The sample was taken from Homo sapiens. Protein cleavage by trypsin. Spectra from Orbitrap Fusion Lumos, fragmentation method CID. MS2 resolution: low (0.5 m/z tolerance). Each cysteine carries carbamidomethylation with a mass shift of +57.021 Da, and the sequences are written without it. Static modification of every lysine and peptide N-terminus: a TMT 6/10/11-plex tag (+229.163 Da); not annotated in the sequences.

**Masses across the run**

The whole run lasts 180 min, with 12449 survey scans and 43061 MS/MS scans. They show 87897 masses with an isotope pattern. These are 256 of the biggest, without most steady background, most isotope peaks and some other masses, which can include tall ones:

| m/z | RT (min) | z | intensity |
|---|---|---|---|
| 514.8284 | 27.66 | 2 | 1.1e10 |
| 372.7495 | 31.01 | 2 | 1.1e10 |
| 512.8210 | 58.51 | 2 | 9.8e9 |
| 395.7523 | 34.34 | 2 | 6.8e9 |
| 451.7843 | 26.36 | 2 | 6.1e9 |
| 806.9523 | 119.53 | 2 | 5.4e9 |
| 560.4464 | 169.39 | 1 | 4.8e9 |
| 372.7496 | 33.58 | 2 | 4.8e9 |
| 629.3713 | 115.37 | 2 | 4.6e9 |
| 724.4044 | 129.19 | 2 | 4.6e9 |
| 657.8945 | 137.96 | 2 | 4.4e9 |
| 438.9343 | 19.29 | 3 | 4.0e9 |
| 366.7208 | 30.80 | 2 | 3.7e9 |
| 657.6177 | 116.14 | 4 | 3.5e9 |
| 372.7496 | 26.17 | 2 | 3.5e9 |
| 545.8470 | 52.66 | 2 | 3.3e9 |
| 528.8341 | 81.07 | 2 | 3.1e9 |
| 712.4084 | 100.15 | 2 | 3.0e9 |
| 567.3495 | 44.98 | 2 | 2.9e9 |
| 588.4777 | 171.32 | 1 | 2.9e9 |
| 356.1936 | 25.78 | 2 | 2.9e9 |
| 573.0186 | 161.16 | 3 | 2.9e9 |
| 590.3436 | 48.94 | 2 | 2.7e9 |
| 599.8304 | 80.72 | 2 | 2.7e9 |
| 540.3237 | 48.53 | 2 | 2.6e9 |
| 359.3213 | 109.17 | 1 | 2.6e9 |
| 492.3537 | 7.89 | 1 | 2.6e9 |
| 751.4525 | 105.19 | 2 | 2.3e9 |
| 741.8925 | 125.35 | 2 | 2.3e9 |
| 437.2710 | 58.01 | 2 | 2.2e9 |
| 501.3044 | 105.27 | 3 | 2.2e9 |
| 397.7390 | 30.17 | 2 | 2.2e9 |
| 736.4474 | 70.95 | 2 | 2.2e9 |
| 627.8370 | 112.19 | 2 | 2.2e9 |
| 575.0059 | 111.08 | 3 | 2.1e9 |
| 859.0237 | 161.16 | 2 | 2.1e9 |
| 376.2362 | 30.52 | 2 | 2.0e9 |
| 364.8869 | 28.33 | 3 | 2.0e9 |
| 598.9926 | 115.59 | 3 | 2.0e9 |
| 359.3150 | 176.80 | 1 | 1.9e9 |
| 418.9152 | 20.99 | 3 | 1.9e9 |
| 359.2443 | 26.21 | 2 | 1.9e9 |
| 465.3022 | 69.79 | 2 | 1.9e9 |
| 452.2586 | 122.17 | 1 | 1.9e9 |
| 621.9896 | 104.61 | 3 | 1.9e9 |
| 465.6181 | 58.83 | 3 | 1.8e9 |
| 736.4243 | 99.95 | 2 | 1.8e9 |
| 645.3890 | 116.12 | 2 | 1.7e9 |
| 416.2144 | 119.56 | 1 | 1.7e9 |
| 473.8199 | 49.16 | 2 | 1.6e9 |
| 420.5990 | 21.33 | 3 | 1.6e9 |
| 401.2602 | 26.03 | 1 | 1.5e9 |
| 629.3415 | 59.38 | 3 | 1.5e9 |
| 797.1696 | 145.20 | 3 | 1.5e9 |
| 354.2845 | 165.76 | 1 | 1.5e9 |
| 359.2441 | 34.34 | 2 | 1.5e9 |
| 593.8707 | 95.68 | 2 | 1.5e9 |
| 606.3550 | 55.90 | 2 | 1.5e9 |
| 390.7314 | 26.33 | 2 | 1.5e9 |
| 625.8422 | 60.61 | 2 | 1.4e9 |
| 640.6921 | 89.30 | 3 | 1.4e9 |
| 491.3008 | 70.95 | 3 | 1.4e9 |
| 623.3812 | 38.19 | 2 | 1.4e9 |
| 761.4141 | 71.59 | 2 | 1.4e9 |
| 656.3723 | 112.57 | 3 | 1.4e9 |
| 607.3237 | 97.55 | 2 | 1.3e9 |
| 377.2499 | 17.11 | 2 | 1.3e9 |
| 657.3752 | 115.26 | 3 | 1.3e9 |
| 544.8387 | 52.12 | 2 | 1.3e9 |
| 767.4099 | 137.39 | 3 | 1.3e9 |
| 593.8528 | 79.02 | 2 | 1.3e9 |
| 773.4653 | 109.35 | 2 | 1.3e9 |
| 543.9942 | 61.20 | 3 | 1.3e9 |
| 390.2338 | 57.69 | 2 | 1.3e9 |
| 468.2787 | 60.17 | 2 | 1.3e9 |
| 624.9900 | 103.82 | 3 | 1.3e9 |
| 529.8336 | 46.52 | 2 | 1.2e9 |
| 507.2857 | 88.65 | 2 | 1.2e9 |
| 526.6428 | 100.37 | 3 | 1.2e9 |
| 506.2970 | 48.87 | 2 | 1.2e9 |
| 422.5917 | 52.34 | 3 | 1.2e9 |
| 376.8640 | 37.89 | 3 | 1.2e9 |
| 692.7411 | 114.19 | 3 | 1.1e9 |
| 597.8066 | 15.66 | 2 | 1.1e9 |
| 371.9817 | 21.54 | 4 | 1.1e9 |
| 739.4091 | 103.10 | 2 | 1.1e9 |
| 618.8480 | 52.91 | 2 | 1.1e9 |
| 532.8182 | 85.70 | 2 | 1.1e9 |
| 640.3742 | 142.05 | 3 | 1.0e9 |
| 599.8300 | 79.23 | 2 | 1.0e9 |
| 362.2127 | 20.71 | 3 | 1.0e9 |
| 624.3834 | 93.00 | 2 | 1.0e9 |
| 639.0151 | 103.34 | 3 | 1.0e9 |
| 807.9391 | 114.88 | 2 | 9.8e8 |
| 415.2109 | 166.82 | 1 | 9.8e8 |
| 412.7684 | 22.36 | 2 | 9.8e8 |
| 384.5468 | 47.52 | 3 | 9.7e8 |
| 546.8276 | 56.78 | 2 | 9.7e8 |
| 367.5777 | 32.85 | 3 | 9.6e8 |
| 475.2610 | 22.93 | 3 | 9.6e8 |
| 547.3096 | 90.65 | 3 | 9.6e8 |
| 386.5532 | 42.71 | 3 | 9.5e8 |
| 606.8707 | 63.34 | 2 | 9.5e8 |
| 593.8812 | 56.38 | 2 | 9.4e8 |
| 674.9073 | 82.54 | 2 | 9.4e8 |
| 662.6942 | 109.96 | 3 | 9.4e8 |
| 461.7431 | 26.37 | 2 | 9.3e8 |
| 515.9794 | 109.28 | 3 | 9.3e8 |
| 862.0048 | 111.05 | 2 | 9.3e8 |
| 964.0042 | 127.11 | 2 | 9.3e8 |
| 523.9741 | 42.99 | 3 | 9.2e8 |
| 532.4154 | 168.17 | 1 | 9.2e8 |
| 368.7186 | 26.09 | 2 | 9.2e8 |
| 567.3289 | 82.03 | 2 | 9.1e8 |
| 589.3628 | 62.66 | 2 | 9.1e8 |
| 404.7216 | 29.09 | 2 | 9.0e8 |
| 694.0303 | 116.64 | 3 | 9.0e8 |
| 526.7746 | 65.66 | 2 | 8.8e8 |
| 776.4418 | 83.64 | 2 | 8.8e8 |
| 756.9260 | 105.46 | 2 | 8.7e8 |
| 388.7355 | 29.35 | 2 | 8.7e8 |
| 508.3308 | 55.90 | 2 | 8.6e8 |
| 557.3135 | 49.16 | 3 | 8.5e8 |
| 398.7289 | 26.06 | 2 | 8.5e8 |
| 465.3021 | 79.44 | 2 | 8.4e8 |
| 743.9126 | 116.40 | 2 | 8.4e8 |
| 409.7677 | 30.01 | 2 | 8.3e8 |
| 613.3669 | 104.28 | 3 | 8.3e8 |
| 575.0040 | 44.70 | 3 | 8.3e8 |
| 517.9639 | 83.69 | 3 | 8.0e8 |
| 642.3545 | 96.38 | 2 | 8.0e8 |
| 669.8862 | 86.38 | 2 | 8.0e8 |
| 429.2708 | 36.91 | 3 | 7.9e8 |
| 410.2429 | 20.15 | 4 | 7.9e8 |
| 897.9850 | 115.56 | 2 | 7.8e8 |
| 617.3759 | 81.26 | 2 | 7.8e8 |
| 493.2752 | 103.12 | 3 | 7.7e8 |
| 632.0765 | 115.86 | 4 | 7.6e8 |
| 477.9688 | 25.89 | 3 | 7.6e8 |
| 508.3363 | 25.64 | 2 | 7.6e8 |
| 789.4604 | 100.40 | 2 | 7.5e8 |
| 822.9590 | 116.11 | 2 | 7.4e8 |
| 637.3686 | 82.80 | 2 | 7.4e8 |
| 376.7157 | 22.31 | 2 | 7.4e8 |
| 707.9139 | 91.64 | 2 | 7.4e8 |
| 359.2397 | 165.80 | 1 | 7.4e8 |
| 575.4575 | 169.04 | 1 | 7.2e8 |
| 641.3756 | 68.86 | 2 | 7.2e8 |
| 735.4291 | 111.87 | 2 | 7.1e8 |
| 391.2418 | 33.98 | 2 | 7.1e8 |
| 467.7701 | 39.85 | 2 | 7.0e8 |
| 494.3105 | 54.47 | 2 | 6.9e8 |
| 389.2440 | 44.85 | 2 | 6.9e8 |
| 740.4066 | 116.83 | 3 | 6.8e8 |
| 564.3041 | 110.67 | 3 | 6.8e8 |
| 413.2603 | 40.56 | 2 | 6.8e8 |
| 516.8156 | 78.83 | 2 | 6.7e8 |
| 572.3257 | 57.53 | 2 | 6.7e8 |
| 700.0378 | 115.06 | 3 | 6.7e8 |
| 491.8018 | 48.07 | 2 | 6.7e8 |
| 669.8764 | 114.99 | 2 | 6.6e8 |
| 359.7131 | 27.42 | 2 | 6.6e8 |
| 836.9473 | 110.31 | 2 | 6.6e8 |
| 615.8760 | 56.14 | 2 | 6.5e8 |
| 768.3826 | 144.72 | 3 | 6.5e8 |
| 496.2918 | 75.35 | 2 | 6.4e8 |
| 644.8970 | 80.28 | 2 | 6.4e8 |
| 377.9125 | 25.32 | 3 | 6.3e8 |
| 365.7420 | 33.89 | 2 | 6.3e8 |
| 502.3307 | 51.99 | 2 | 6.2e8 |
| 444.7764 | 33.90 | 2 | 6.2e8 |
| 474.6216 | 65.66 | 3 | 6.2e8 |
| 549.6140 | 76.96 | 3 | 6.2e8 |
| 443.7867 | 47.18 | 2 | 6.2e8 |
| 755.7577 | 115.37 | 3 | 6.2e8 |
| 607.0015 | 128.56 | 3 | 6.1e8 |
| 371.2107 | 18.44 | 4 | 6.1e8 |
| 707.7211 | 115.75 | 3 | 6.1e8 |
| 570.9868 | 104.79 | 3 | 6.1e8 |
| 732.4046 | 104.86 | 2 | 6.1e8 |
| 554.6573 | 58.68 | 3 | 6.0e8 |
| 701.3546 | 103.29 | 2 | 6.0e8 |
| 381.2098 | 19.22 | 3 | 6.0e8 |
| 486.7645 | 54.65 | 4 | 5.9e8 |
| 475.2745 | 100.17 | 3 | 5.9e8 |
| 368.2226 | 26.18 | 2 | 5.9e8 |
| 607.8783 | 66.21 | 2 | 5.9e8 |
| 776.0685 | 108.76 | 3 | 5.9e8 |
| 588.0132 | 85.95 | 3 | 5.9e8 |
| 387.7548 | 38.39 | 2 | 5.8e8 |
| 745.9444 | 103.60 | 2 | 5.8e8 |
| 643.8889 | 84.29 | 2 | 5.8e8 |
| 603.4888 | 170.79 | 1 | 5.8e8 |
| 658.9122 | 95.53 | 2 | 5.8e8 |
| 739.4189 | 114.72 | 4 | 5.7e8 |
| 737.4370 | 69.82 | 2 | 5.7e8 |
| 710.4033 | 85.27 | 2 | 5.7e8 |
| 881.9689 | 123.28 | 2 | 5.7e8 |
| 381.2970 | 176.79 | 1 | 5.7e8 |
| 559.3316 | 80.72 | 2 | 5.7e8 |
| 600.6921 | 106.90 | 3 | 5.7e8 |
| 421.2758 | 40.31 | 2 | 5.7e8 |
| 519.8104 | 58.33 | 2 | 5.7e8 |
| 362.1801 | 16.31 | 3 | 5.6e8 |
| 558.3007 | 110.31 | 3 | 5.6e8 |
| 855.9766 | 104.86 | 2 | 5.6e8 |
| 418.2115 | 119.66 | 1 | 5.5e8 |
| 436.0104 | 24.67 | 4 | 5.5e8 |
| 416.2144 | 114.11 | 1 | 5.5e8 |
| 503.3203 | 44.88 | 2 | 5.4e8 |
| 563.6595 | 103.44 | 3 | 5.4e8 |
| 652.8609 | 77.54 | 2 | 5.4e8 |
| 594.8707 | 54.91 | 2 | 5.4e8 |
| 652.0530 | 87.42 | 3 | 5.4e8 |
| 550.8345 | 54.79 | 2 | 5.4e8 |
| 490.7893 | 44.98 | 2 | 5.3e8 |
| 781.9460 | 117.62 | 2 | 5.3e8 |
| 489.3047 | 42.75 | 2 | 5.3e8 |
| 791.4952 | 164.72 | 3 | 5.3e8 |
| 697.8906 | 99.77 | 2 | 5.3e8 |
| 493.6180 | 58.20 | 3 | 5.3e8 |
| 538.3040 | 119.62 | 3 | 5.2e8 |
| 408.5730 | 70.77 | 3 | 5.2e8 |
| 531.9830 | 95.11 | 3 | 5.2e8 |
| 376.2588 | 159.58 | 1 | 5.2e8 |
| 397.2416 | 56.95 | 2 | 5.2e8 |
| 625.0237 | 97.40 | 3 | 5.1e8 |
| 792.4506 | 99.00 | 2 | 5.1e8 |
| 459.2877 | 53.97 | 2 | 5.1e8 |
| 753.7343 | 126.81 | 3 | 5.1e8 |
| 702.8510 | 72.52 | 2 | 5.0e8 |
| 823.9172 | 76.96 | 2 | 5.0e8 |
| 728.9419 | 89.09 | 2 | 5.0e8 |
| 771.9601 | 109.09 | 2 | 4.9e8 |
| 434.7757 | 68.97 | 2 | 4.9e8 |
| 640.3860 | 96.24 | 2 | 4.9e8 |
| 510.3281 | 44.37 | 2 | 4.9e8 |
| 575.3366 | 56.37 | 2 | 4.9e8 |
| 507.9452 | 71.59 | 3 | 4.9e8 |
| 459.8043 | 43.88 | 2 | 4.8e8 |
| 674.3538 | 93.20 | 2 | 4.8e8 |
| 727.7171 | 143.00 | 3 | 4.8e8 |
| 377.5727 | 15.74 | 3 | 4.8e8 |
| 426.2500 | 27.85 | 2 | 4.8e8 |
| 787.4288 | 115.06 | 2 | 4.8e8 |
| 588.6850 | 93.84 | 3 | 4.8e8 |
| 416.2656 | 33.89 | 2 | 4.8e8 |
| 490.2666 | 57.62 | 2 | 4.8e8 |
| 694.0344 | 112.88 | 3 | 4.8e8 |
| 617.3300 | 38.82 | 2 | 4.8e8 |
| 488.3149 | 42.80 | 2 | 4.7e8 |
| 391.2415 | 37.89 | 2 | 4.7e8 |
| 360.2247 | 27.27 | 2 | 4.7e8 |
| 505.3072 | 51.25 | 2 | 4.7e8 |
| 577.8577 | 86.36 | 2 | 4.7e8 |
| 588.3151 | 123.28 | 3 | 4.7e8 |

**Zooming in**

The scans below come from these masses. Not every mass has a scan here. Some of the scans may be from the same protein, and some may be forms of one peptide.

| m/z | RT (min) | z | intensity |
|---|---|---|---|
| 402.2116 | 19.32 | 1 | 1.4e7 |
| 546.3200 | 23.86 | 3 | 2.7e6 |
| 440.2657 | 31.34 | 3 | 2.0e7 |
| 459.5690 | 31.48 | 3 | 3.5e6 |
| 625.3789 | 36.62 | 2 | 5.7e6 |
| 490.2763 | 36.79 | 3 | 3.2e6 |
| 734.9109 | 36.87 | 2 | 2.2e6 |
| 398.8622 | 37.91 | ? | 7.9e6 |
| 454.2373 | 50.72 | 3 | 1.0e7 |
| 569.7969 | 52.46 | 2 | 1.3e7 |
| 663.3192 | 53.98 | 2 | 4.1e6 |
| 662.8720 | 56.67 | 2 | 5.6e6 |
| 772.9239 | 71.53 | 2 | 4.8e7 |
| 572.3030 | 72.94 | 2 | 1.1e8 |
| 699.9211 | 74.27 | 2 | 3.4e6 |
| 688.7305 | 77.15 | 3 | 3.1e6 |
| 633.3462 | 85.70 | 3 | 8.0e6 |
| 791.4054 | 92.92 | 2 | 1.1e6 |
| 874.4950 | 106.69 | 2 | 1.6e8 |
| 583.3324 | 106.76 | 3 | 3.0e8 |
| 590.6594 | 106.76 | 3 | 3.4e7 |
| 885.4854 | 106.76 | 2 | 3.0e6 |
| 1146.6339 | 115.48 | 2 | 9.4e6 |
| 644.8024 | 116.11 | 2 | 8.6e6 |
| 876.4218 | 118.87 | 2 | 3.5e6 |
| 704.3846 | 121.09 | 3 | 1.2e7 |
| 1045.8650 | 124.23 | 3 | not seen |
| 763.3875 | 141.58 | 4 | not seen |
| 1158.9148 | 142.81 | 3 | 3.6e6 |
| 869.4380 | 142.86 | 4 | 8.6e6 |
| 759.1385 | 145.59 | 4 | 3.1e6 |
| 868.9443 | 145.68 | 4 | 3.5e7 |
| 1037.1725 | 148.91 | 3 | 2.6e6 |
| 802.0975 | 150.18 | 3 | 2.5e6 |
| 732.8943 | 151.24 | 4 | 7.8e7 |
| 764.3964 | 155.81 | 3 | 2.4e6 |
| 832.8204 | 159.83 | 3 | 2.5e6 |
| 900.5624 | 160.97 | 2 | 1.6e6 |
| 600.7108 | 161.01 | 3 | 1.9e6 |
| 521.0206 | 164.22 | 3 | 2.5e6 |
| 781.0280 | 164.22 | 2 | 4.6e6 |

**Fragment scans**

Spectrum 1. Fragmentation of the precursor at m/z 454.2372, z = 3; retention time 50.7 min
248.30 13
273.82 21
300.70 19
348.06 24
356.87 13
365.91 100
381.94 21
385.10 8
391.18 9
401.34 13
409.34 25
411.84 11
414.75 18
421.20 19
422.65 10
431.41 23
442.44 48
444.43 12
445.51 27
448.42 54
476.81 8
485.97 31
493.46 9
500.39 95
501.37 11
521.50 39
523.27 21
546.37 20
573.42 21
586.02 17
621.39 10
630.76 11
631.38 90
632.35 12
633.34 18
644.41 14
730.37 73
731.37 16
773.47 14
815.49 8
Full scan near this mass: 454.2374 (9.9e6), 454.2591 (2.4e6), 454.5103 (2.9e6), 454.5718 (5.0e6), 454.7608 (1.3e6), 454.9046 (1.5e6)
Peak assignments:
- y3, 409.34
- y4, 546.37
- y4++, 273.82
- y5, 633.34
- y6, 730.37
- y6++, 365.91
- y7++, 431.41
- b2, 401.34
- b3, 500.39
- b4, 631.38
- b6, 815.49
- b7++, 476.81
- parent-H2O+++, 448.42
- b3 13C, 501.37
- b4 13C, 632.35
- y6 13C, 731.37
Best candidate: NGVMPSHFSR 0.99
Source protein: Small ribosomal subunit protein eS19 (RPS19, P39019)

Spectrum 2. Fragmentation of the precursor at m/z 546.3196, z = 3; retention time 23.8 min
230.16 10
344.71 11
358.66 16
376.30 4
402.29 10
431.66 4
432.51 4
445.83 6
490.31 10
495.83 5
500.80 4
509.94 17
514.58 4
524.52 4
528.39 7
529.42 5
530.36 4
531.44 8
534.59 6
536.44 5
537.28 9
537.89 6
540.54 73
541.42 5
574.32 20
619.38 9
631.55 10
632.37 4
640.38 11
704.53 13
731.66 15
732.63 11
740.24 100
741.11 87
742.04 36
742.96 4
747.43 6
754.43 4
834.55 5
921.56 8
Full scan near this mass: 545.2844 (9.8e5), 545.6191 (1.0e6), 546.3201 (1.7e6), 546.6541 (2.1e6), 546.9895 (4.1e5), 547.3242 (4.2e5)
Peak assignments:
- y1, 376.30
- y2, 490.31
- y3, 619.38
- y4, 747.43
- y5, 834.55
- y6, 921.56
- b2++, 358.66
- b3++, 402.29
- b4++, 445.83
- b5++, 509.94
- b6++, 574.32
- b7++, 631.55
- b5-H2O++, 500.80
- parent-H2O+++, 540.54
Best candidate: KESSQENK 0.99
Source protein: Golgi apparatus membrane protein TVP23 homolog B (TVP23B, Q9NYZ1) (or a close relative)

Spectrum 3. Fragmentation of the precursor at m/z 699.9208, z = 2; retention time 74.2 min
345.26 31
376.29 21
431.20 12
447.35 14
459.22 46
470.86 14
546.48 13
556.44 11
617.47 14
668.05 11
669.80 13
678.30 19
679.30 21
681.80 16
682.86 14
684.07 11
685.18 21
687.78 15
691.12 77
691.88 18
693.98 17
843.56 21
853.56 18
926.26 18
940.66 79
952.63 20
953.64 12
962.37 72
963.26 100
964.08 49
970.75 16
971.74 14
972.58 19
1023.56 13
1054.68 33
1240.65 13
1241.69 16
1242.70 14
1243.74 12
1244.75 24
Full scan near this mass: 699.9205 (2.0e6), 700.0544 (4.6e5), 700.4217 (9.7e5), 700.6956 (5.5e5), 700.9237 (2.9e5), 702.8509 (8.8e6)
Peak assignments:
- y1, 376.29
- y2, 447.35
- y3, 546.48
- y6, 843.56
- y7, 940.66
- y7++, 470.86
- y8, 1054.68
- b1, 345.26
- b2, 459.22
- b3, 556.44
- b6, 853.56
- b7, 952.63
- b8, 1023.56
- a2, 431.20
- parent-H2O++, 691.12
- b7 13C, 953.64
Best candidate: DNPPSLVAK 0.99
Source protein: Serine/threonine-protein kinase PAK 6 (PAK6, Q9NQU5)

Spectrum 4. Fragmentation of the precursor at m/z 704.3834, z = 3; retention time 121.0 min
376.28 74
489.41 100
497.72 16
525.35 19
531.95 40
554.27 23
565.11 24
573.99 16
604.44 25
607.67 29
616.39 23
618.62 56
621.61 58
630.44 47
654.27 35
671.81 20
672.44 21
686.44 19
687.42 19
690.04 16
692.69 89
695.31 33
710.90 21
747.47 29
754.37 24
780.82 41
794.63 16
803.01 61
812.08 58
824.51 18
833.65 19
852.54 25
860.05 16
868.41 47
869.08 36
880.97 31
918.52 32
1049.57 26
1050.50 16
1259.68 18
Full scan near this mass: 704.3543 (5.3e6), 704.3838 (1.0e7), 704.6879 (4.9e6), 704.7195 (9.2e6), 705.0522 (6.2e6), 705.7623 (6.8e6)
Peak assignments:
- y1, 376.28
- y2, 489.41
- y3, 618.62
- y5, 852.54
- y7++, 531.95
- b7, 1049.57
- b7++, 525.35
- b8++, 573.99
- b9, 1259.68
- b9++, 630.44
- b11++, 747.47
- b12++, 812.08
- b13++, 868.41
- b8-H2O++, 565.11
- b9-H2O++, 621.61
- b12-H2O++, 803.01
- b7 13C, 1050.50
Best candidate: VEYQENGPLFSELK 0.90
Source protein: Serine/threonine-protein kinase VRK2 (VRK2, Q86Y07)

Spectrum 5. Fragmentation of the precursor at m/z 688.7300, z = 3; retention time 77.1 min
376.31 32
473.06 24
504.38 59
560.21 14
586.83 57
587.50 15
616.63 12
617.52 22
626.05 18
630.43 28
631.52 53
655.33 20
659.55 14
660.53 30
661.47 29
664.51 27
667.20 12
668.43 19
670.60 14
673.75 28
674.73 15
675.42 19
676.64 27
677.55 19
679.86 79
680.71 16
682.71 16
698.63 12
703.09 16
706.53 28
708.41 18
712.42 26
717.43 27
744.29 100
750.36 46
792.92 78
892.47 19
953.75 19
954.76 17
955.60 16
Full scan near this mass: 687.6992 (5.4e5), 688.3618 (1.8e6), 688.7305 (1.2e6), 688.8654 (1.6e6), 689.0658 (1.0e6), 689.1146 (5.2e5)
Peak assignments:
- y1, 376.31
- y4, 631.52
- y7, 892.47
- y8++, 504.38
- b4++, 473.06
- b6++, 586.83
- b7++, 630.43
- b9++, 717.43
Best candidate: DKIELDSSSPASK 0.99
Source protein: Cyclin-dependent kinase 2-interacting protein (CINP, Q9BW66)

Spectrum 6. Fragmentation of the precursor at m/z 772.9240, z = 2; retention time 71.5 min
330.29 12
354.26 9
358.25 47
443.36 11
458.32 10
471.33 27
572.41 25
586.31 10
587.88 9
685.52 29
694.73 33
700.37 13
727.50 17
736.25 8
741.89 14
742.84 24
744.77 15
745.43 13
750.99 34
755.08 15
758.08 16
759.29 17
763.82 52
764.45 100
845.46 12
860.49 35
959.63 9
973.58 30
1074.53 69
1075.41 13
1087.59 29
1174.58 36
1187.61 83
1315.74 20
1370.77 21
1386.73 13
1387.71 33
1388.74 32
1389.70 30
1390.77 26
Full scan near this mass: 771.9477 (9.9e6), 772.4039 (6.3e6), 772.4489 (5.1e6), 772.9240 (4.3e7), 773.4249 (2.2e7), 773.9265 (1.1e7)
Peak assignments:
- y4, 458.32
- y5, 586.31
- y6, 700.37
- y7, 860.49
- y8, 973.58
- y9, 1074.53
- y10, 1187.61
- b1, 358.25
- b2, 471.33
- b3, 572.41
- b4, 685.52
- b5, 845.46
- b6, 959.63
- b7, 1087.59
- b8, 1174.58
- b10, 1370.77
- y3-NH3, 354.26
- a1, 330.29
- a2, 443.36
- parent-H2O++, 763.82
- y9 13C, 1075.41
Best candidate: QITICNQSPVR 0.99
Source protein: Cadherin-3 (CDH3, P22223)

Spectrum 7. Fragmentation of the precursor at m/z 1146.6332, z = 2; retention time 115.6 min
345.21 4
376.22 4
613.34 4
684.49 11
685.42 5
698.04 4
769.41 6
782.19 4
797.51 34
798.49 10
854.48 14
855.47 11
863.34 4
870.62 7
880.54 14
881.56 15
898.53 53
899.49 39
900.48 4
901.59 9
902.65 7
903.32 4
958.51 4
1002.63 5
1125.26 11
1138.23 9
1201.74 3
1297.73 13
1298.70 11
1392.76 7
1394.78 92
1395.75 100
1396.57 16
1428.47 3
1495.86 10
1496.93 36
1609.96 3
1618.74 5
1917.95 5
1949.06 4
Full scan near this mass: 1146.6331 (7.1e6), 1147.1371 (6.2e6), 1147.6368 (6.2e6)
Peak assignments:
- y1, 376.22
- y5, 901.59
- y6, 1002.63
- y9, 1297.73
- y10, 1394.78
- y10++, 698.04
- y11, 1495.86
- b1, 345.21
- b4, 613.34
- b5, 684.49
- b6, 797.51
- b7, 898.53
- b7-H2O, 880.54
- b7-NH3, 881.56
- a6, 769.41
- a7, 870.62
- b5 13C, 685.42
- b6 13C, 798.49
- b7 13C, 899.49
- y9 13C, 1298.70
- y10 13C, 1395.75
Best candidate: DGPNALTPPPTTPEWIK 0.99
Source protein: Sodium/potassium-transporting ATPase subunit alpha-1 (ATP1A1, P05023)

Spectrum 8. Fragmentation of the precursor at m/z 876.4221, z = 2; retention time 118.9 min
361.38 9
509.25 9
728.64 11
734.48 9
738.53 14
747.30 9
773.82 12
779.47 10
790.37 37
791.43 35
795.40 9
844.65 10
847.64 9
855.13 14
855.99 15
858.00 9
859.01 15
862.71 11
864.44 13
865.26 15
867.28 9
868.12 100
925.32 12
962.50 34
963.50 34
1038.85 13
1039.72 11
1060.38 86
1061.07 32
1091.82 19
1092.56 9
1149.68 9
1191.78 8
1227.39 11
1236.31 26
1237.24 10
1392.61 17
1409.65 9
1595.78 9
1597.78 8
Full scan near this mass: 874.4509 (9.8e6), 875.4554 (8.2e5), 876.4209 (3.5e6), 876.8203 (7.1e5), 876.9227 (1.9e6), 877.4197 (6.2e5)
Peak assignments:
- y2, 361.38
- y5, 790.37
- b5, 734.48
- b6, 847.64
- b7, 962.50
- parent-H2O++, 867.28
Best candidate: NGTMTIDWNEWR 0.90
Source protein: Mitochondrial adenyl nucleotide antiporter SLC25A25 (SLC25A25, Q6KCM7)

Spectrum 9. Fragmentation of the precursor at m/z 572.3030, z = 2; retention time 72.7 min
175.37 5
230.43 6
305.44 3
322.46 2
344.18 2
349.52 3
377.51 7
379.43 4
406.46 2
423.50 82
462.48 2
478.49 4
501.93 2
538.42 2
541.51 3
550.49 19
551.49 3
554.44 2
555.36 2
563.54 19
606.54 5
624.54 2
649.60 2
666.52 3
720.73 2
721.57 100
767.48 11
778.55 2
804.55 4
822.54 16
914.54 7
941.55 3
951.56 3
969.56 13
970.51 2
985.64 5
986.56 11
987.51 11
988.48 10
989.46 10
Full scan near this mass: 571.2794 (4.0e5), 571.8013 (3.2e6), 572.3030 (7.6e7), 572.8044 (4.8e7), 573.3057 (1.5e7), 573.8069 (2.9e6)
Peak assignments:
- y1, 175.37
- y2, 322.46
- y3, 423.50
- y5, 666.52
- y6, 767.48
- b1, 377.51
- b2, 478.49
- b3, 606.54
- b4, 721.57
- b5, 822.54
- b6, 969.56
- y2-NH3, 305.44
- y5-NH3, 649.60
- b5-H2O, 804.55
- b6-H2O, 951.56
- a1, 349.52
- parent-H2O++, 563.54
- b6 13C, 970.51
Best candidate: FTQDTFR 0.99
Source protein: Cadherin-3 (CDH3, P22223)

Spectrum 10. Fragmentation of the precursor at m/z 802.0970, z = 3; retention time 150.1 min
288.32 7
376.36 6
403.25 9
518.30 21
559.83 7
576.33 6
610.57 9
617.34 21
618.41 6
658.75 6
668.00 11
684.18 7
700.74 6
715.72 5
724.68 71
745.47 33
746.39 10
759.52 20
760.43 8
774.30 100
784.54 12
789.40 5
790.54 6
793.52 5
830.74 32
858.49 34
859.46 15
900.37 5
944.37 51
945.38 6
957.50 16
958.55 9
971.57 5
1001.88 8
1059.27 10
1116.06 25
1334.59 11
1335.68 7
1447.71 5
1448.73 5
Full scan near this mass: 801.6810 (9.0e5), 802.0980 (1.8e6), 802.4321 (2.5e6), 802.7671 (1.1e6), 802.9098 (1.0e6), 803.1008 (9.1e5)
Peak assignments:
- y2, 288.32
- y3, 403.25
- y4, 518.30
- y5, 617.34
- y6, 745.47
- y7, 858.49
- y8, 957.50
- b5, 759.52
- b7, 971.57
- b8++, 559.83
- b9++, 610.57
- b10, 1334.59
- b10++, 668.00
- b11, 1447.71
- b11++, 724.68
- b12++, 774.30
- b13++, 830.74
- b15++, 944.37
- b17++, 1059.27
- b18++, 1116.06
- y5 13C, 618.41
- y6 13C, 746.39
- b5 13C, 760.43
- y7 13C, 859.46
- y8 13C, 958.55
- b10 13C, 1335.68
- b11 13C, 1448.73
Best candidate: ISLDTPDFTDIVLQVDDIR 0.99
Source protein: Low-density lipoprotein receptor-related protein 5 (LRP5, O75197)

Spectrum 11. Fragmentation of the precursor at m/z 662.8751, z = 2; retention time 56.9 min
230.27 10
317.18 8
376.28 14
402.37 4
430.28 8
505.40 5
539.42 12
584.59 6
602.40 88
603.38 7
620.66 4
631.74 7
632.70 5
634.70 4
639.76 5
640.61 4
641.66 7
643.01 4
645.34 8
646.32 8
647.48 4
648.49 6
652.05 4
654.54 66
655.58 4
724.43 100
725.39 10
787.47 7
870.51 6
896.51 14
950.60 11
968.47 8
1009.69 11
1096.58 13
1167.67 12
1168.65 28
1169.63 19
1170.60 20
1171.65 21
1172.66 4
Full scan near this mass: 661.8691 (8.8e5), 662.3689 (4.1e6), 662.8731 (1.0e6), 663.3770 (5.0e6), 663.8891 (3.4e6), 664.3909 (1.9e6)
Peak assignments: nothing assigned
Best candidate: no confident match

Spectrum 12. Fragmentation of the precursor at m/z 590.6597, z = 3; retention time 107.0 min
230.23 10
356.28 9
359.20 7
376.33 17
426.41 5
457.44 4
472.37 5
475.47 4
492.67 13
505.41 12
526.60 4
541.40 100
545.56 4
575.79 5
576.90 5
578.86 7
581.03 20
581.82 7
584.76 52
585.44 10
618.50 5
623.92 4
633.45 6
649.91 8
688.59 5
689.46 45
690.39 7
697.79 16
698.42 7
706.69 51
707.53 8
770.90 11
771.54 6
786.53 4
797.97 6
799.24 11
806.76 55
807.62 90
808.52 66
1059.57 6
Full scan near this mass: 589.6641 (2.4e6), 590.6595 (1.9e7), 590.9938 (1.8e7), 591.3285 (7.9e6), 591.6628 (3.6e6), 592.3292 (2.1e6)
Peak assignments:
- y1, 376.33
- y2, 505.41
- y3, 618.50
- y4, 689.46
- y6++, 457.44
- y7++, 492.67
- y10++, 649.91
- y11++, 706.69
- b2, 472.37
- b3, 585.44
- b5, 786.53
- b8++, 541.40
- b9++, 576.90
- b10++, 633.45
- parent-H2O+++, 584.76
- y4 13C, 690.39
Best candidate: ELISNASDALEK + a sodium ion in place of a proton (+21.982 Da) (site open) 0.90
Source protein: Heat shock protein 75 kDa, mitochondrial (TRAP1, Q12931)

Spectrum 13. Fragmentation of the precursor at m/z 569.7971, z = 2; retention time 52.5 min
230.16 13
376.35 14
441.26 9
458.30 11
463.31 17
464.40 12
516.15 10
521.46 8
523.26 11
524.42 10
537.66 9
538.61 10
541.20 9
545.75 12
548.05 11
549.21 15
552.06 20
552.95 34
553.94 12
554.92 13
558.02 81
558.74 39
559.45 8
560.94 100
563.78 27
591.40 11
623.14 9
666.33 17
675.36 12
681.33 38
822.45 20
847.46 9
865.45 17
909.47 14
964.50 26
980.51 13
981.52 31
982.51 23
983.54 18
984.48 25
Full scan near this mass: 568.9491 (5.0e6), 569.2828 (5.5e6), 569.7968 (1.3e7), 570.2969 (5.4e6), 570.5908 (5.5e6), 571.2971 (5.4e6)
Peak assignments:
- y4, 458.30
- y6, 675.36
- y7, 822.45
- b3, 521.46
- b4, 681.33
- b6, 865.45
- b7, 964.50
- y4-NH3, 441.26
- b6-H2O, 847.46
- parent-H2O++, 560.94
Best candidate: SFGCPSVR 0.99
Source protein: RecQ-mediated genome instability protein 1 (RMI1, Q9H9A7)

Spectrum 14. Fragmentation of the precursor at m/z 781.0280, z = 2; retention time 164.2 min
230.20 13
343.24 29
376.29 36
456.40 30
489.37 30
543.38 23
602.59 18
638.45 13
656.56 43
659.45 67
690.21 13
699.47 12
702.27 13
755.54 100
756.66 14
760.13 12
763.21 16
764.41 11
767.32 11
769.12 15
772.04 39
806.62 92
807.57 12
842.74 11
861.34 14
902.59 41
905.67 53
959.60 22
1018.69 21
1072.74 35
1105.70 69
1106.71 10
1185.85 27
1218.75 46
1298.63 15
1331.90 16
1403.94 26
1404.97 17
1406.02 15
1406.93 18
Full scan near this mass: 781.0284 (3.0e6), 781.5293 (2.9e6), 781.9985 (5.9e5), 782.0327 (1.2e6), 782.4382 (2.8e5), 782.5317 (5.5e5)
Peak assignments:
- y1, 376.29
- y2, 489.37
- y3, 602.59
- y4, 659.45
- y5, 806.62
- y6, 905.67
- y7, 1018.69
- y8, 1105.70
- y9, 1218.75
- b1, 343.24
- b2, 456.40
- b3, 543.38
- b4, 656.56
- b5, 755.54
- b6, 902.59
- b7, 959.60
- b8, 1072.74
- b9, 1185.85
- b4-H2O, 638.45
- parent-H2O++, 772.04
- b5 13C, 756.66
- y5 13C, 807.57
- y8 13C, 1106.71
Best candidate: LISLVFGLLK 0.99
Source protein: Vacuolar protein sorting-associated protein 54 (VPS54, Q9P1Q0)

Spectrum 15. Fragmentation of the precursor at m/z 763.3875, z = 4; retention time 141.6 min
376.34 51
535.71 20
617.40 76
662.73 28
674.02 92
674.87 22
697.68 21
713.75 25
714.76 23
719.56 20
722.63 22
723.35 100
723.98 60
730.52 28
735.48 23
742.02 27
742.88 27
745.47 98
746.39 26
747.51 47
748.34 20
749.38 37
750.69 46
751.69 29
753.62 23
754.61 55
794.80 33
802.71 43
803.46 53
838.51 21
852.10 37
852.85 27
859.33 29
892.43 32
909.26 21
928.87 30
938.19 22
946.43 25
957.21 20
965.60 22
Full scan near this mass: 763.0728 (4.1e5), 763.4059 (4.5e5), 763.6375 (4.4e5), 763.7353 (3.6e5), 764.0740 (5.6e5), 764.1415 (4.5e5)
Peak assignments:
- y1, 376.34
- y12++, 802.71
- y14++, 909.26
- b13++, 928.87
Best candidate: M[+15.9949]LCEQYYLVAPELEVEEFNAK picked at isotope +1 0.55; M[+15.9949]LCEQYYLVAPELEVEEFN[+0.9840]AK 0.05
A deamidated peptide is hard to tell from a heavier isotope of the unmodified one.
Source protein: [Pyruvate dehydrogenase (acetyl-transferring)] kinase isozyme 3, mitochondrial (PDK3, Q15120), if the peptide is right

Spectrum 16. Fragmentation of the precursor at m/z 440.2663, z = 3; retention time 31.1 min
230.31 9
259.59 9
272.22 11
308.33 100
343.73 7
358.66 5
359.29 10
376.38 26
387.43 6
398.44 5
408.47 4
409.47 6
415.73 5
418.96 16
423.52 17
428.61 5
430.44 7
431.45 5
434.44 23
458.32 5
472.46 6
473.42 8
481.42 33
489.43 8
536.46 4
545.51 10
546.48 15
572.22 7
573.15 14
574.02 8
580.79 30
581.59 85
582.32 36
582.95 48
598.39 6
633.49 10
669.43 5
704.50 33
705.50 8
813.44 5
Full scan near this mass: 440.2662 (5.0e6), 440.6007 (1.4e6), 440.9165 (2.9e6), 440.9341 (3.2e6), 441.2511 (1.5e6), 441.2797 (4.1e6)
Peak assignments:
- y1, 376.38
- y2, 489.43
- y3, 546.48
- y4, 633.49
- y5, 704.50
- b4++, 308.33
- b6++, 387.43
- b7++, 415.73
- y1-NH3, 359.29
- b4-NH3, 598.39
- b5-NH3, 669.43
- b7-NH3, 813.44
- parent-H2O+++, 434.44
- y5 13C, 705.50
Best candidate: GRGDASGLK 0.99
Source protein: Mitochondrial import receptor subunit TOM70 (TOMM70, O94826)

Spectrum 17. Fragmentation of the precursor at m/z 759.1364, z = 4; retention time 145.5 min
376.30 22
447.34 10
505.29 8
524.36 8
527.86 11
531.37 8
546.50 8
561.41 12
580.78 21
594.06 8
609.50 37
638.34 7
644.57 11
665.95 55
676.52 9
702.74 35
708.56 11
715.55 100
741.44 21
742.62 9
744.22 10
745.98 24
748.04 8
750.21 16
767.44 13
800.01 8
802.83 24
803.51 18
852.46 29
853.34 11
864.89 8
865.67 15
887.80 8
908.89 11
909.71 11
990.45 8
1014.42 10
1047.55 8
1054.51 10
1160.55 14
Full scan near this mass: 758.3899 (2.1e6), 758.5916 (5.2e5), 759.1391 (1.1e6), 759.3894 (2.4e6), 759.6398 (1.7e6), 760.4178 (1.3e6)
Peak assignments:
- y1, 376.30
- y2, 447.34
- y3, 561.41
- y4, 708.56
- y11++, 767.44
- y12++, 802.83
- y13++, 852.46
- y14++, 908.89
- y15++, 990.45
- b6, 1054.51
- b7++, 609.50
- b8++, 665.95
- b9++, 715.55
- y7-H2O, 1047.55
- y7-H2O++, 524.36
Best candidate: MLCEQYYLVAPELEVEEFNAK 0.90
Source protein: [Pyruvate dehydrogenase (acetyl-transferring)] kinase isozyme 3, mitochondrial (PDK3, Q15120)

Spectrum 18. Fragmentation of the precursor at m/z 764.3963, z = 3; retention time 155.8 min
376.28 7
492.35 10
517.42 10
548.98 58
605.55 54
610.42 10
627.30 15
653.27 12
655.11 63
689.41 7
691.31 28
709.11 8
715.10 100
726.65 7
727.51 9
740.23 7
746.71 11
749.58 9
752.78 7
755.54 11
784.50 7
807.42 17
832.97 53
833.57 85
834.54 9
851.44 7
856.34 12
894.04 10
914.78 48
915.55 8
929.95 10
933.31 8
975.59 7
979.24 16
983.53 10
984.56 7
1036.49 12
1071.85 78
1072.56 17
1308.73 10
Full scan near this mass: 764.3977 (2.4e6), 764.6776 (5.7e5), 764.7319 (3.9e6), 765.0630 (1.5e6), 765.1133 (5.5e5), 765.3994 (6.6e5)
Peak assignments:
- y5, 627.30
- y6, 740.23
- b3, 517.42
- b6, 784.50
- b8++, 492.35
- b9++, 548.98
- b10++, 605.55
- b11++, 655.11
- b14++, 832.97
- b15++, 914.78
- b16++, 979.24
- b17++, 1036.49
- b18++, 1071.85
- y7-NH3, 851.44
- b5-H2O, 653.27
- y8 or b8, 983.53
- y11 or b11, 1308.73
Best candidate: ASEPGLAQLLVDQIYENAM 0.90
Source protein: Heat shock protein 75 kDa, mitochondrial (TRAP1, Q12931)

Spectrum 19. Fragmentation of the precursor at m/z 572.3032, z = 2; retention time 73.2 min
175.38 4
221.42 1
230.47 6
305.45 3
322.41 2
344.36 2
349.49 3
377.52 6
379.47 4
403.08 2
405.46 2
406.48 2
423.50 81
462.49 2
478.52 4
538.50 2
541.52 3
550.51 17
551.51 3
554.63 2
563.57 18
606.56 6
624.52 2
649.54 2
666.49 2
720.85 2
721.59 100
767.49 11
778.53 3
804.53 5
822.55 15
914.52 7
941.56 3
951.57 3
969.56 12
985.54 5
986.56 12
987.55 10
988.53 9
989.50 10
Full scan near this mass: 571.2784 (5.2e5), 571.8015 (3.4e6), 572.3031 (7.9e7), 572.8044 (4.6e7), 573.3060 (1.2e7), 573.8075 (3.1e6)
The same precursor as scan 9. Recurring here: that scan's b4, b5, b6, y1, y2, y3, y5 and y6.
Peak assignments:
- y1, 175.38
- y2, 322.41
- y3, 423.50
- y5, 666.49
- y6, 767.49
- b1, 377.52
- b2, 478.52
- b3, 606.56
- b4, 721.59
- b5, 822.55
- b6, 969.56
- y2-NH3, 305.45
- y5-NH3, 649.54
- b5-H2O, 804.53
- b6-H2O, 951.57
- a1, 349.49
- parent-H2O++, 563.57
Best candidate: FTQDTFR 0.99
Source protein: Cadherin-3 (CDH3, P22223)

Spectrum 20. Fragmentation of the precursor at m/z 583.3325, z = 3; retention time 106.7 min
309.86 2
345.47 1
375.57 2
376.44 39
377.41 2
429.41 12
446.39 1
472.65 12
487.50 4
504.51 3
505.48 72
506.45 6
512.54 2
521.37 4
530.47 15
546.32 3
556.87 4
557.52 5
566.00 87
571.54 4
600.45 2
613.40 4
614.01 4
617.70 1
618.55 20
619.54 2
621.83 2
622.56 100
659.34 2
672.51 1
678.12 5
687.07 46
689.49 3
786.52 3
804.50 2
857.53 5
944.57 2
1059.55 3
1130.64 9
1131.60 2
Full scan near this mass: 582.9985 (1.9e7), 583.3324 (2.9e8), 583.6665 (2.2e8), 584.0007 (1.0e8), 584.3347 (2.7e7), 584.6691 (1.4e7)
Compared with scan 12, this peptide measures about 21.98 Da lighter. The peaks in common include that scan's y1, y2, y3 and y4. Moved by the same mass, divided by the ion's charge: scan 12's b8++ to 530.47, b9++ to 566.00, b10++ to 622.56.
Peak assignments:
- y1, 376.44
- y2, 505.48
- y3, 618.55
- y3++, 309.86
- y4, 689.49
- y5, 804.50
- b4, 672.51
- b6, 857.53
- b6++, 429.41
- b7, 944.57
- b8, 1059.55
- b8++, 530.47
- b9, 1130.64
- b9++, 566.00
- b10++, 622.56
- b11++, 687.07
- y2-H2O, 487.50
- y3-H2O, 600.45
- b8-H2O++, 521.37
- b9-H2O++, 556.87
- b10-H2O++, 613.40
- b11-H2O++, 678.12
- y1 13C, 377.41
- y2 13C, 506.45
- y3 13C, 619.54
- b9 13C, 1131.60
Best candidate: ELISNASDALEK 0.99
Source protein: Heat shock protein 75 kDa, mitochondrial (TRAP1, Q12931)

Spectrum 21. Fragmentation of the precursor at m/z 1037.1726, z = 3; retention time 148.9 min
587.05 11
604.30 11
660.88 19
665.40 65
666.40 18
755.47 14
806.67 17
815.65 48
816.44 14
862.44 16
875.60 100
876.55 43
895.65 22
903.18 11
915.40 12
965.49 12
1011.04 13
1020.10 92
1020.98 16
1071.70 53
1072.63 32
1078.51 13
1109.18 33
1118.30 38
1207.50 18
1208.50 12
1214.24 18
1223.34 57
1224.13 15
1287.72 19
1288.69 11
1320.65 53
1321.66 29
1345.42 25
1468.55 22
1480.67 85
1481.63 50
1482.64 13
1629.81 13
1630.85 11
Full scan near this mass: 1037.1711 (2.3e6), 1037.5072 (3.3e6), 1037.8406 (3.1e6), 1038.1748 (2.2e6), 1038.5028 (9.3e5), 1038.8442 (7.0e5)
Peak assignments:
- y5, 665.40
- y7, 875.60
- y9, 1071.70
- y10++, 587.05
- y11, 1287.72
- y15, 1629.81
- y15++, 815.65
- y16++, 895.65
- b6, 862.44
- b8, 1078.51
- b9, 1207.50
- b9++, 604.30
- b10, 1320.65
- b10++, 660.88
- b11, 1480.67
- b17++, 1020.10
- b19++, 1118.30
- b21++, 1223.34
- b23++, 1345.42
- b25++, 1468.55
- y15-H2O++, 806.67
- b15-H2O++, 903.18
- b17-H2O++, 1011.04
- b19-H2O++, 1109.18
- b21-H2O++, 1214.24
- y5 13C, 666.40
- y9 13C, 1072.63
- b9 13C, 1208.50
- y11 13C, 1288.69
- b10 13C, 1321.66
- b11 13C, 1481.63
- y15 13C, 1630.85
Best candidate: DSLADMSEELCPSSADTPVPLPFFVR 0.90
Source protein: E3 ubiquitin-protein ligase HECTD3 (HECTD3, Q5T447)

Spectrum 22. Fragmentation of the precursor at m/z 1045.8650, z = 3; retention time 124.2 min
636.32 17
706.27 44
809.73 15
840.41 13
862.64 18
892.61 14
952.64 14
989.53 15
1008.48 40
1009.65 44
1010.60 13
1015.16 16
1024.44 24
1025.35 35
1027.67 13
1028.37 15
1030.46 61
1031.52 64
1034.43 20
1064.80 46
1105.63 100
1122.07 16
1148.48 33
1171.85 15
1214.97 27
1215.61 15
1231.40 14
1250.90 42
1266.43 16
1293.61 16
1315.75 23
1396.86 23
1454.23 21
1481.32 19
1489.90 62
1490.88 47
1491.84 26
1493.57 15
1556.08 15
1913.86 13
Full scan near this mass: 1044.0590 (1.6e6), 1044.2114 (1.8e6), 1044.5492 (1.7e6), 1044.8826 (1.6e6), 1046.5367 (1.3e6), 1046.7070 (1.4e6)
Peak assignments:
- y11, 1293.61
- y13, 1493.57
- y15++, 840.41
- y19++, 1064.80
- y20++, 1122.07
- y21++, 1171.85
- y22++, 1214.97
- y23++, 1250.90
- y25++, 1396.86
- b3, 636.32
- b7, 1008.48
- b18++, 1034.43
- b22++, 1266.43
- b14-H2O++, 862.64
Best candidate: NYEASVDSLTFSVVTGPAPSQEAGTK and a sodium ion in place of a proton (+21.982 Da), position not fixed by the fragments 0.40
Source protein: Protein-glutamine gamma-glutamyltransferase 2 (TGM2, P21980), if the peptide is right

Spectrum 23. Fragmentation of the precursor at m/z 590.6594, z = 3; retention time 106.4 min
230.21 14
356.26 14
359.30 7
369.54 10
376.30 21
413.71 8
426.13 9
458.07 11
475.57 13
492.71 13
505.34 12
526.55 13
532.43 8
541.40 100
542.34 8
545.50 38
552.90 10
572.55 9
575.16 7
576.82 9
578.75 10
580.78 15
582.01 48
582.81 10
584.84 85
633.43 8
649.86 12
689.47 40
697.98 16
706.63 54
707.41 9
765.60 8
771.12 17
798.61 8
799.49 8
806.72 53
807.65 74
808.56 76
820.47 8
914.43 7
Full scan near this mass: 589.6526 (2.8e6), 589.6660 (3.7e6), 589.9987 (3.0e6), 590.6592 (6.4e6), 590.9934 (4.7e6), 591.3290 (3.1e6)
Same precursor as scan 12. Recurring here: that scan's b9++, b10++, y1, y2, y4, y7++, y10++ and y11++.
Peak assignments:
- y1, 376.30
- y2, 505.34
- y4, 689.47
- y5++, 413.71
- y7++, 492.71
- y10++, 649.86
- y11++, 706.63
- b8++, 541.40
- b9++, 576.82
- b10++, 633.43
- b8-H2O++, 532.43
- parent-H2O+++, 584.84
Best candidate: ELISNASDALEK with a sodium ion in place of a proton (+21.982 Da); the site is not settled 0.90
Source protein: Heat shock protein 75 kDa, mitochondrial (TRAP1, Q12931)

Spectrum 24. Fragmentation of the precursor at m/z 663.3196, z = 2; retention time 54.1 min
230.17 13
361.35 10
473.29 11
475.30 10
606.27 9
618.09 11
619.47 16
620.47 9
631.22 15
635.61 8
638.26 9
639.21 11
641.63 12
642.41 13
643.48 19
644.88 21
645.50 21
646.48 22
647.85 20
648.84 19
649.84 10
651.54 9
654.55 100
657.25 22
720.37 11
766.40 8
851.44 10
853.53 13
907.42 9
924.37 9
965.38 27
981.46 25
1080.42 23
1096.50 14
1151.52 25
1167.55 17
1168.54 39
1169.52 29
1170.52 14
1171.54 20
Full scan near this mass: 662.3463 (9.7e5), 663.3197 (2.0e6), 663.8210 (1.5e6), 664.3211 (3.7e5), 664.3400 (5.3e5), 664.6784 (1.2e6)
Peak assignments:
- y5, 473.29
- y7, 720.37
- y8, 851.44
- y9, 965.38
- b1, 361.35
- b2, 475.30
- b3, 606.27
- b4, 766.40
- b6, 924.37
- b7, 981.46
- b8, 1080.42
- b9, 1151.52
- b6-NH3, 907.42
- parent-H2O++, 654.55
Best candidate: MNMCSAGVAR 0.99
Source protein: Methionine synthase (MTR, Q99707)

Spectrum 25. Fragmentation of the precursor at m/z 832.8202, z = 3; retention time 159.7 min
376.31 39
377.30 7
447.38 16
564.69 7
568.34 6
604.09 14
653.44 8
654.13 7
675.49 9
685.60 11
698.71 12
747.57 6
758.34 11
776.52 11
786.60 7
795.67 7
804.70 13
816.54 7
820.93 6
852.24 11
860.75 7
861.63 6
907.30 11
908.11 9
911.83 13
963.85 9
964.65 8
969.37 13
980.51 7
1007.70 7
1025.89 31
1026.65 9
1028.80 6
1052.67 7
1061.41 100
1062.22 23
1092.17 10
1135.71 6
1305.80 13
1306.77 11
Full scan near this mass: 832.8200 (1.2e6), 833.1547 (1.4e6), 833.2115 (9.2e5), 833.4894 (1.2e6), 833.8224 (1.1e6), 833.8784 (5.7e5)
Peak assignments:
- y1, 376.31
- y2, 447.38
- y4, 675.49
- y5, 776.52
- b5, 747.57
- b7, 1007.70
- b9, 1135.71
- b9++, 568.34
- b10++, 604.09
- b11, 1305.80
- b11++, 653.44
- b14++, 804.70
- b16++, 911.83
- b17++, 969.37
- b18++, 1025.89
- b19++, 1061.41
- b14-H2O++, 795.67
- b15-H2O++, 852.24
- y1 13C, 377.30
- b11 13C, 1306.77
Best candidate: VLGTFLFGAAVSQSLTDLAK 0.90
Source protein: Phospholipid phosphatase 2 (PLPP2, O43688)

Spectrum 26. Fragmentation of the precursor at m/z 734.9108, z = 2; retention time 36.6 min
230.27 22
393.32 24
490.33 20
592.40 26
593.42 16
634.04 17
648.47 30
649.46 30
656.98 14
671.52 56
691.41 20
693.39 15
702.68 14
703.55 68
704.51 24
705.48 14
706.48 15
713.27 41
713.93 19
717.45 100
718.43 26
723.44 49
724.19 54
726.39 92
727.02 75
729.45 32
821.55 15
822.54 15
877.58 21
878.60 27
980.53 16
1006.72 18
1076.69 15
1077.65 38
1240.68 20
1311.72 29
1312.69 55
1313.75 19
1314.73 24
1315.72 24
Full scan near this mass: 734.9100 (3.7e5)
Peak assignments:
- y3, 490.33
- y5, 648.47
- y7, 877.58
- y9, 1076.69
- b1, 393.32
- b3, 592.40
- b4, 693.39
- b5, 821.55
- b6, 878.60
- parent-H2O++, 726.39
Best candidate: YAQTQGTGGK 0.99
Source protein: Methionine synthase (MTR, Q99707)

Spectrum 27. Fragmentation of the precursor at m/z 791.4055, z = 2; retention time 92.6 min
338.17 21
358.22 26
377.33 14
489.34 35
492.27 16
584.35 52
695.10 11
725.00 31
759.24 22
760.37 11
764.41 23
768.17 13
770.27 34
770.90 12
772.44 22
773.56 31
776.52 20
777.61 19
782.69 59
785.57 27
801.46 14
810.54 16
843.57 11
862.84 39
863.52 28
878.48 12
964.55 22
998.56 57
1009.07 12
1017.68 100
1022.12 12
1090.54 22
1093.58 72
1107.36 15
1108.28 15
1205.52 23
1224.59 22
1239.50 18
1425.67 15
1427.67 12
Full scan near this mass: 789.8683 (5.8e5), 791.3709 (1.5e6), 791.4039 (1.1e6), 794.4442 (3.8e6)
Peak assignments:
- y5, 584.35
- y7, 810.54
- y9, 1093.58
- y10, 1224.59
- b1, 358.22
- b2, 489.34
- b4, 772.44
- b6, 998.56
- parent-H2O++, 782.69
Best candidate: QMPWPEPQSPR 0.90
Source protein: Serine/threonine-protein kinase PAK 6 (PAK6, Q9NQU5)

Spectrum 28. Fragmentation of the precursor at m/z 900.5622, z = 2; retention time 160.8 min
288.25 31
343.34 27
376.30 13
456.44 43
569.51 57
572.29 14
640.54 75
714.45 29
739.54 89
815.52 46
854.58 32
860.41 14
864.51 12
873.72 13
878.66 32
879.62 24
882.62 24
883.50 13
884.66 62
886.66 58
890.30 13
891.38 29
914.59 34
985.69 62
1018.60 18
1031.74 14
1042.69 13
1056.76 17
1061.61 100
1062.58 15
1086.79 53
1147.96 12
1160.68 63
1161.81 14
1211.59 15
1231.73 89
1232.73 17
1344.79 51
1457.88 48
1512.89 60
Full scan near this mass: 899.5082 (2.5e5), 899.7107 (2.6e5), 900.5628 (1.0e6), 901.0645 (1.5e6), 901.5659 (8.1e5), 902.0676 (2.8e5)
Peak assignments:
- y2, 288.25
- y6, 714.45
- y7, 815.52
- y8, 914.59
- y9, 1061.61
- y10, 1160.68
- y11, 1231.73
- y12, 1344.79
- y13, 1457.88
- b1, 343.34
- b2, 456.44
- b3, 569.51
- b4, 640.54
- b5, 739.54
- b6, 886.66
- b7, 985.69
- b8, 1086.79
- b12, 1512.89
- parent-H2O++, 891.38
- y9 13C, 1062.58
- y10 13C, 1161.81
- y11 13C, 1232.73
Best candidate: LLLAVFVTPLTDLR 0.99
Source protein: DNA mismatch repair protein Msh2 (MSH2, P43246)

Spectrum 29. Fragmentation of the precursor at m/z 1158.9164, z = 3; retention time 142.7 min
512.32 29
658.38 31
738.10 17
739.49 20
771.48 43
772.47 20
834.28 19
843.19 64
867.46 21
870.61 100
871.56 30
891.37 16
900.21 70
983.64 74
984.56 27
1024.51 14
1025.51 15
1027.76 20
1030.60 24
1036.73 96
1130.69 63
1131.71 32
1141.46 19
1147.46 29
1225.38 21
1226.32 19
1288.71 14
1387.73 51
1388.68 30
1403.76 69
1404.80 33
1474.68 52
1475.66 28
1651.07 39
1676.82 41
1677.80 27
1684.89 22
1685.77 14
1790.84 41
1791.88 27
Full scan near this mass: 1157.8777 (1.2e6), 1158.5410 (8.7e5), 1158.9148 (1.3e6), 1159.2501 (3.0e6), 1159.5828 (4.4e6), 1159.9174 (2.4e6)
Peak assignments:
- y4, 512.32
- y6, 739.49
- y7, 867.46
- y8, 1030.60
- y12, 1387.73
- y13, 1474.68
- y13++, 738.10
- y15, 1684.89
- y15++, 843.19
- y16++, 900.21
- y19++, 1036.73
- b4, 658.38
- b5, 771.48
- b6, 870.61
- b7, 983.64
- b8, 1130.69
- b10, 1288.71
- b11, 1403.76
- b14, 1676.82
- b15, 1790.84
- b29++, 1651.07
- y19-H2O++, 1027.76
- b5 13C, 772.47
- b6 13C, 871.56
- b7 13C, 984.56
- b8 13C, 1131.71
- y12 13C, 1388.68
- b11 13C, 1404.80
- y13 13C, 1475.66
- b14 13C, 1677.80
- y15 13C, 1685.77
- b15 13C, 1791.88
Best candidate: DEIALVLFGTDGTDNPLSGGDQYQNITVHR 0.99
Source protein: X-ray repair cross-complementing protein 5 (XRCC5, P13010)

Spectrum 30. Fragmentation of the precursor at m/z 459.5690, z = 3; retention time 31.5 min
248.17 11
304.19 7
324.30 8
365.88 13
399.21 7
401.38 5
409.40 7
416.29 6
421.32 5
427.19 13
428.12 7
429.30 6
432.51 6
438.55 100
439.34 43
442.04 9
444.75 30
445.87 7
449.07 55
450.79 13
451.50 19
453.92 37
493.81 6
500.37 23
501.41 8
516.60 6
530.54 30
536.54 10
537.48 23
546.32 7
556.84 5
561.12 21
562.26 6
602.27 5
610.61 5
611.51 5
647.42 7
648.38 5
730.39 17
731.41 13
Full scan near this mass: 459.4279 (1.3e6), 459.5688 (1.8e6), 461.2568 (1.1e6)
Relative to scan 1, this peptide measures about 16.00 Da heavier. Shared peaks include scan 1's b2, b3, y3, y4, y6 and y6++. Moved by the same mass: scan 1's b4 to 647.42.
Peak assignments:
- y3, 409.40
- y4, 546.32
- y6, 730.39
- y6++, 365.88
- b2, 401.38
- b3, 500.37
- b4, 647.42
- b6++, 416.29
- parent-H2O+++, 453.92
- b3 13C, 501.41
Best candidate: NGVM[+15.9949]PSHFSR 0.99
Source protein: Small ribosomal subunit protein eS19 (RPS19, P39019)

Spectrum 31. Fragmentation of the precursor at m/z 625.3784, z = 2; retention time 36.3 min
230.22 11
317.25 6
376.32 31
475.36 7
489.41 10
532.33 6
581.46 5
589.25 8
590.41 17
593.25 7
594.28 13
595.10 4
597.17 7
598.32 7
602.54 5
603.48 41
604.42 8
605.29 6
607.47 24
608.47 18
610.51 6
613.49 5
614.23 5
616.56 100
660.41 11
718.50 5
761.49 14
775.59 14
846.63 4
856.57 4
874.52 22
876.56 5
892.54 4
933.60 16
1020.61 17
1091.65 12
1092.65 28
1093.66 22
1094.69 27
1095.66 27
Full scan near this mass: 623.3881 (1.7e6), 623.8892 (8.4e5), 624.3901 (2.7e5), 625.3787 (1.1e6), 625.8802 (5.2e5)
Peak assignments:
- y1, 376.32
- y2, 489.41
- y3, 590.41
- y4, 718.50
- y5, 775.59
- y6, 876.56
- y7, 933.60
- b1, 317.25
- b3, 475.36
- b4, 532.33
- b5, 660.41
- b6, 761.49
- b7, 874.52
- b7-H2O, 856.57
- a7, 846.63
- parent-H2O++, 616.56
Best candidate: SGTGQTIK 0.99
Source protein: DnaJ homolog subfamily B member 14 (DNAJB14, Q8TBM8)

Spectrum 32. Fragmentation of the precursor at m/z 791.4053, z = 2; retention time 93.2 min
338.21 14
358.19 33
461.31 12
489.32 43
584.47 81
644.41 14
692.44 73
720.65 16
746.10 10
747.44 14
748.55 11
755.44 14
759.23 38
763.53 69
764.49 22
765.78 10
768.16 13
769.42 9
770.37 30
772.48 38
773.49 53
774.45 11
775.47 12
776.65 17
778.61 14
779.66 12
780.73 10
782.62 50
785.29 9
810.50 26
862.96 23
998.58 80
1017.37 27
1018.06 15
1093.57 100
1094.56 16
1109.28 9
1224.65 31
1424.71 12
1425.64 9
Same precursor as scan 27. Shared peaks include that scan's b1, b2, b4, b6, y5, y7, y9 and y10.
Peak assignments:
- y5, 584.47
- y7, 810.50
- y9, 1093.57
- y10, 1224.65
- b1, 358.19
- b2, 489.32
- b4, 772.48
- b6, 998.58
- b4-NH3, 755.44
- a2, 461.31
- parent-H2O++, 782.62
- y9 13C, 1094.56
Best candidate: QMPWPEPQSPR 0.90
Source protein: Serine/threonine-protein kinase PAK 6 (PAK6, Q9NQU5)

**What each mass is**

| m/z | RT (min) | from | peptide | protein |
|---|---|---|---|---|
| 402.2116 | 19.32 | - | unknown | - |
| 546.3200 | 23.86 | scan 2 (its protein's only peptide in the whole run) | KESSQENK | TVP23B (or a close relative) (rests on one peptide) |
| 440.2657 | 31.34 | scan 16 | GRGDASGLK | TOMM70 |
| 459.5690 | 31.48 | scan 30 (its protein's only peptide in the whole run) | NGVM[+15.9949]PSHFSR | RPS19 (rests on one peptide) |
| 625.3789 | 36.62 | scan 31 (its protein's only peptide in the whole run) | SGTGQTIK | DNAJB14 (rests on one peptide) |
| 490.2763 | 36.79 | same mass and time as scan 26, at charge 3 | YAQTQGTGGK | MTR |
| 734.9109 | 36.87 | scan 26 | YAQTQGTGGK | MTR |
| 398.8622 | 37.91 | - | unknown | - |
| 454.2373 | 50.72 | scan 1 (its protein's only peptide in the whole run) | NGVMPSHFSR | RPS19 (rests on one peptide) |
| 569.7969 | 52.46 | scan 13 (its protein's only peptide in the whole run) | SFGCPSVR | RMI1 (rests on one peptide) |
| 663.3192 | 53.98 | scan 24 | MNMCSAGVAR | MTR |
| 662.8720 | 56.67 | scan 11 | unknown | - |
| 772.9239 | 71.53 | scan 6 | QITICNQSPVR | CDH3 |
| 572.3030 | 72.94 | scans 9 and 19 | FTQDTFR | CDH3 |
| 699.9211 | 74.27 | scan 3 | DNPPSLVAK | PAK6 |
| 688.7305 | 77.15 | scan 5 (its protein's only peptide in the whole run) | DKIELDSSSPASK | CINP (rests on one peptide) |
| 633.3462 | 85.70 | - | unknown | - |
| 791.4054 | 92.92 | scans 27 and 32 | QMPWPEPQSPR | PAK6 |
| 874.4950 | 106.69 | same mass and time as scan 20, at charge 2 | ELISNASDALEK | TRAP1 |
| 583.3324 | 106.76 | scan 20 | ELISNASDALEK | TRAP1 |
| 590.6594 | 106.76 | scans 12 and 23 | ELISNASDALEK + a sodium ion in place of a proton (+21.982 Da) (site open) | TRAP1 |
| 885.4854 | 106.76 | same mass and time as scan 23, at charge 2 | ELISNASDALEK + a sodium ion in place of a proton (+21.982 Da) (site open) | TRAP1 |
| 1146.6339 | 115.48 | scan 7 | DGPNALTPPPTTPEWIK | ATP1A1 |
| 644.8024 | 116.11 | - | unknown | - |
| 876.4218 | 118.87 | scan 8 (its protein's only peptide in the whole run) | NGTMTIDWNEWR | SLC25A25 (rests on one peptide) |
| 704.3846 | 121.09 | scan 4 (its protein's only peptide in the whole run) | VEYQENGPLFSELK | VRK2 (rests on one peptide) |
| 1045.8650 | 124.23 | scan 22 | NYEASVDSLTFSVVTGPAPSQEAGTK, carrying a sodium ion in place of a proton (+21.982 Da) at an undetermined site (only a guess) | TGM2, if the peptide is right |
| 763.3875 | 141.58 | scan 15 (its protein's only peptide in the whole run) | M[+15.9949]LCEQYYLVAPELEVEEFNAK picked at isotope +1 (uncertain) | PDK3, if the peptide is right (rests on one peptide) |
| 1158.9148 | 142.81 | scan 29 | DEIALVLFGTDGTDNPLSGGDQYQNITVHR | XRCC5 |
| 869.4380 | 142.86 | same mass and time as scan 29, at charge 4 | DEIALVLFGTDGTDNPLSGGDQYQNITVHR | XRCC5 |
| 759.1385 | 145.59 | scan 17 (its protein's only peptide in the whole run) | MLCEQYYLVAPELEVEEFNAK | PDK3 (rests on one peptide) |
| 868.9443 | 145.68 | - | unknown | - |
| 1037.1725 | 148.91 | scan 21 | DSLADMSEELCPSSADTPVPLPFFVR | HECTD3 |
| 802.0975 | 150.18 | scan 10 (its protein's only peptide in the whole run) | ISLDTPDFTDIVLQVDDIR | LRP5 (rests on one peptide) |
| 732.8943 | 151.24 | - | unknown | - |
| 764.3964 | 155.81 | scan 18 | ASEPGLAQLLVDQIYENAM | TRAP1 |
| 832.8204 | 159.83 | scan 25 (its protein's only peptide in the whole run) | VLGTFLFGAAVSQSLTDLAK | PLPP2 (rests on one peptide) |
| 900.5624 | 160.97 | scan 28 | LLLAVFVTPLTDLR | MSH2 |
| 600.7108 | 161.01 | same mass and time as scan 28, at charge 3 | LLLAVFVTPLTDLR | MSH2 |
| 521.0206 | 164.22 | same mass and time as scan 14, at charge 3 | LISLVFGLLK | VPS54 |
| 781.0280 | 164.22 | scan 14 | LISLVFGLLK | VPS54 |

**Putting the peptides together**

- Scans 3, 27 and 32: 2 peptides of Serine/threonine-protein kinase PAK 6 (PAK6, Q9NQU5). These scans cover residues 157-167 and 297-305 of its 681 residues.
- Scans 6, 9 and 19: 2 peptides of Cadherin-3 (CDH3, P22223). These scans cover residues 215-221 and 552-562 of its 829 residues.
- Scans 12, 18, 20 and 23: 2 peptides of Heat shock protein 75 kDa, mitochondrial (TRAP1, Q12931). These scans cover residues 115-126 and 659-677 of its 704 residues.
- Scans 24 and 26: 2 peptides of Methionine synthase (MTR, Q99707). These scans cover residues 117-126 and 649-658 of its 1265 residues.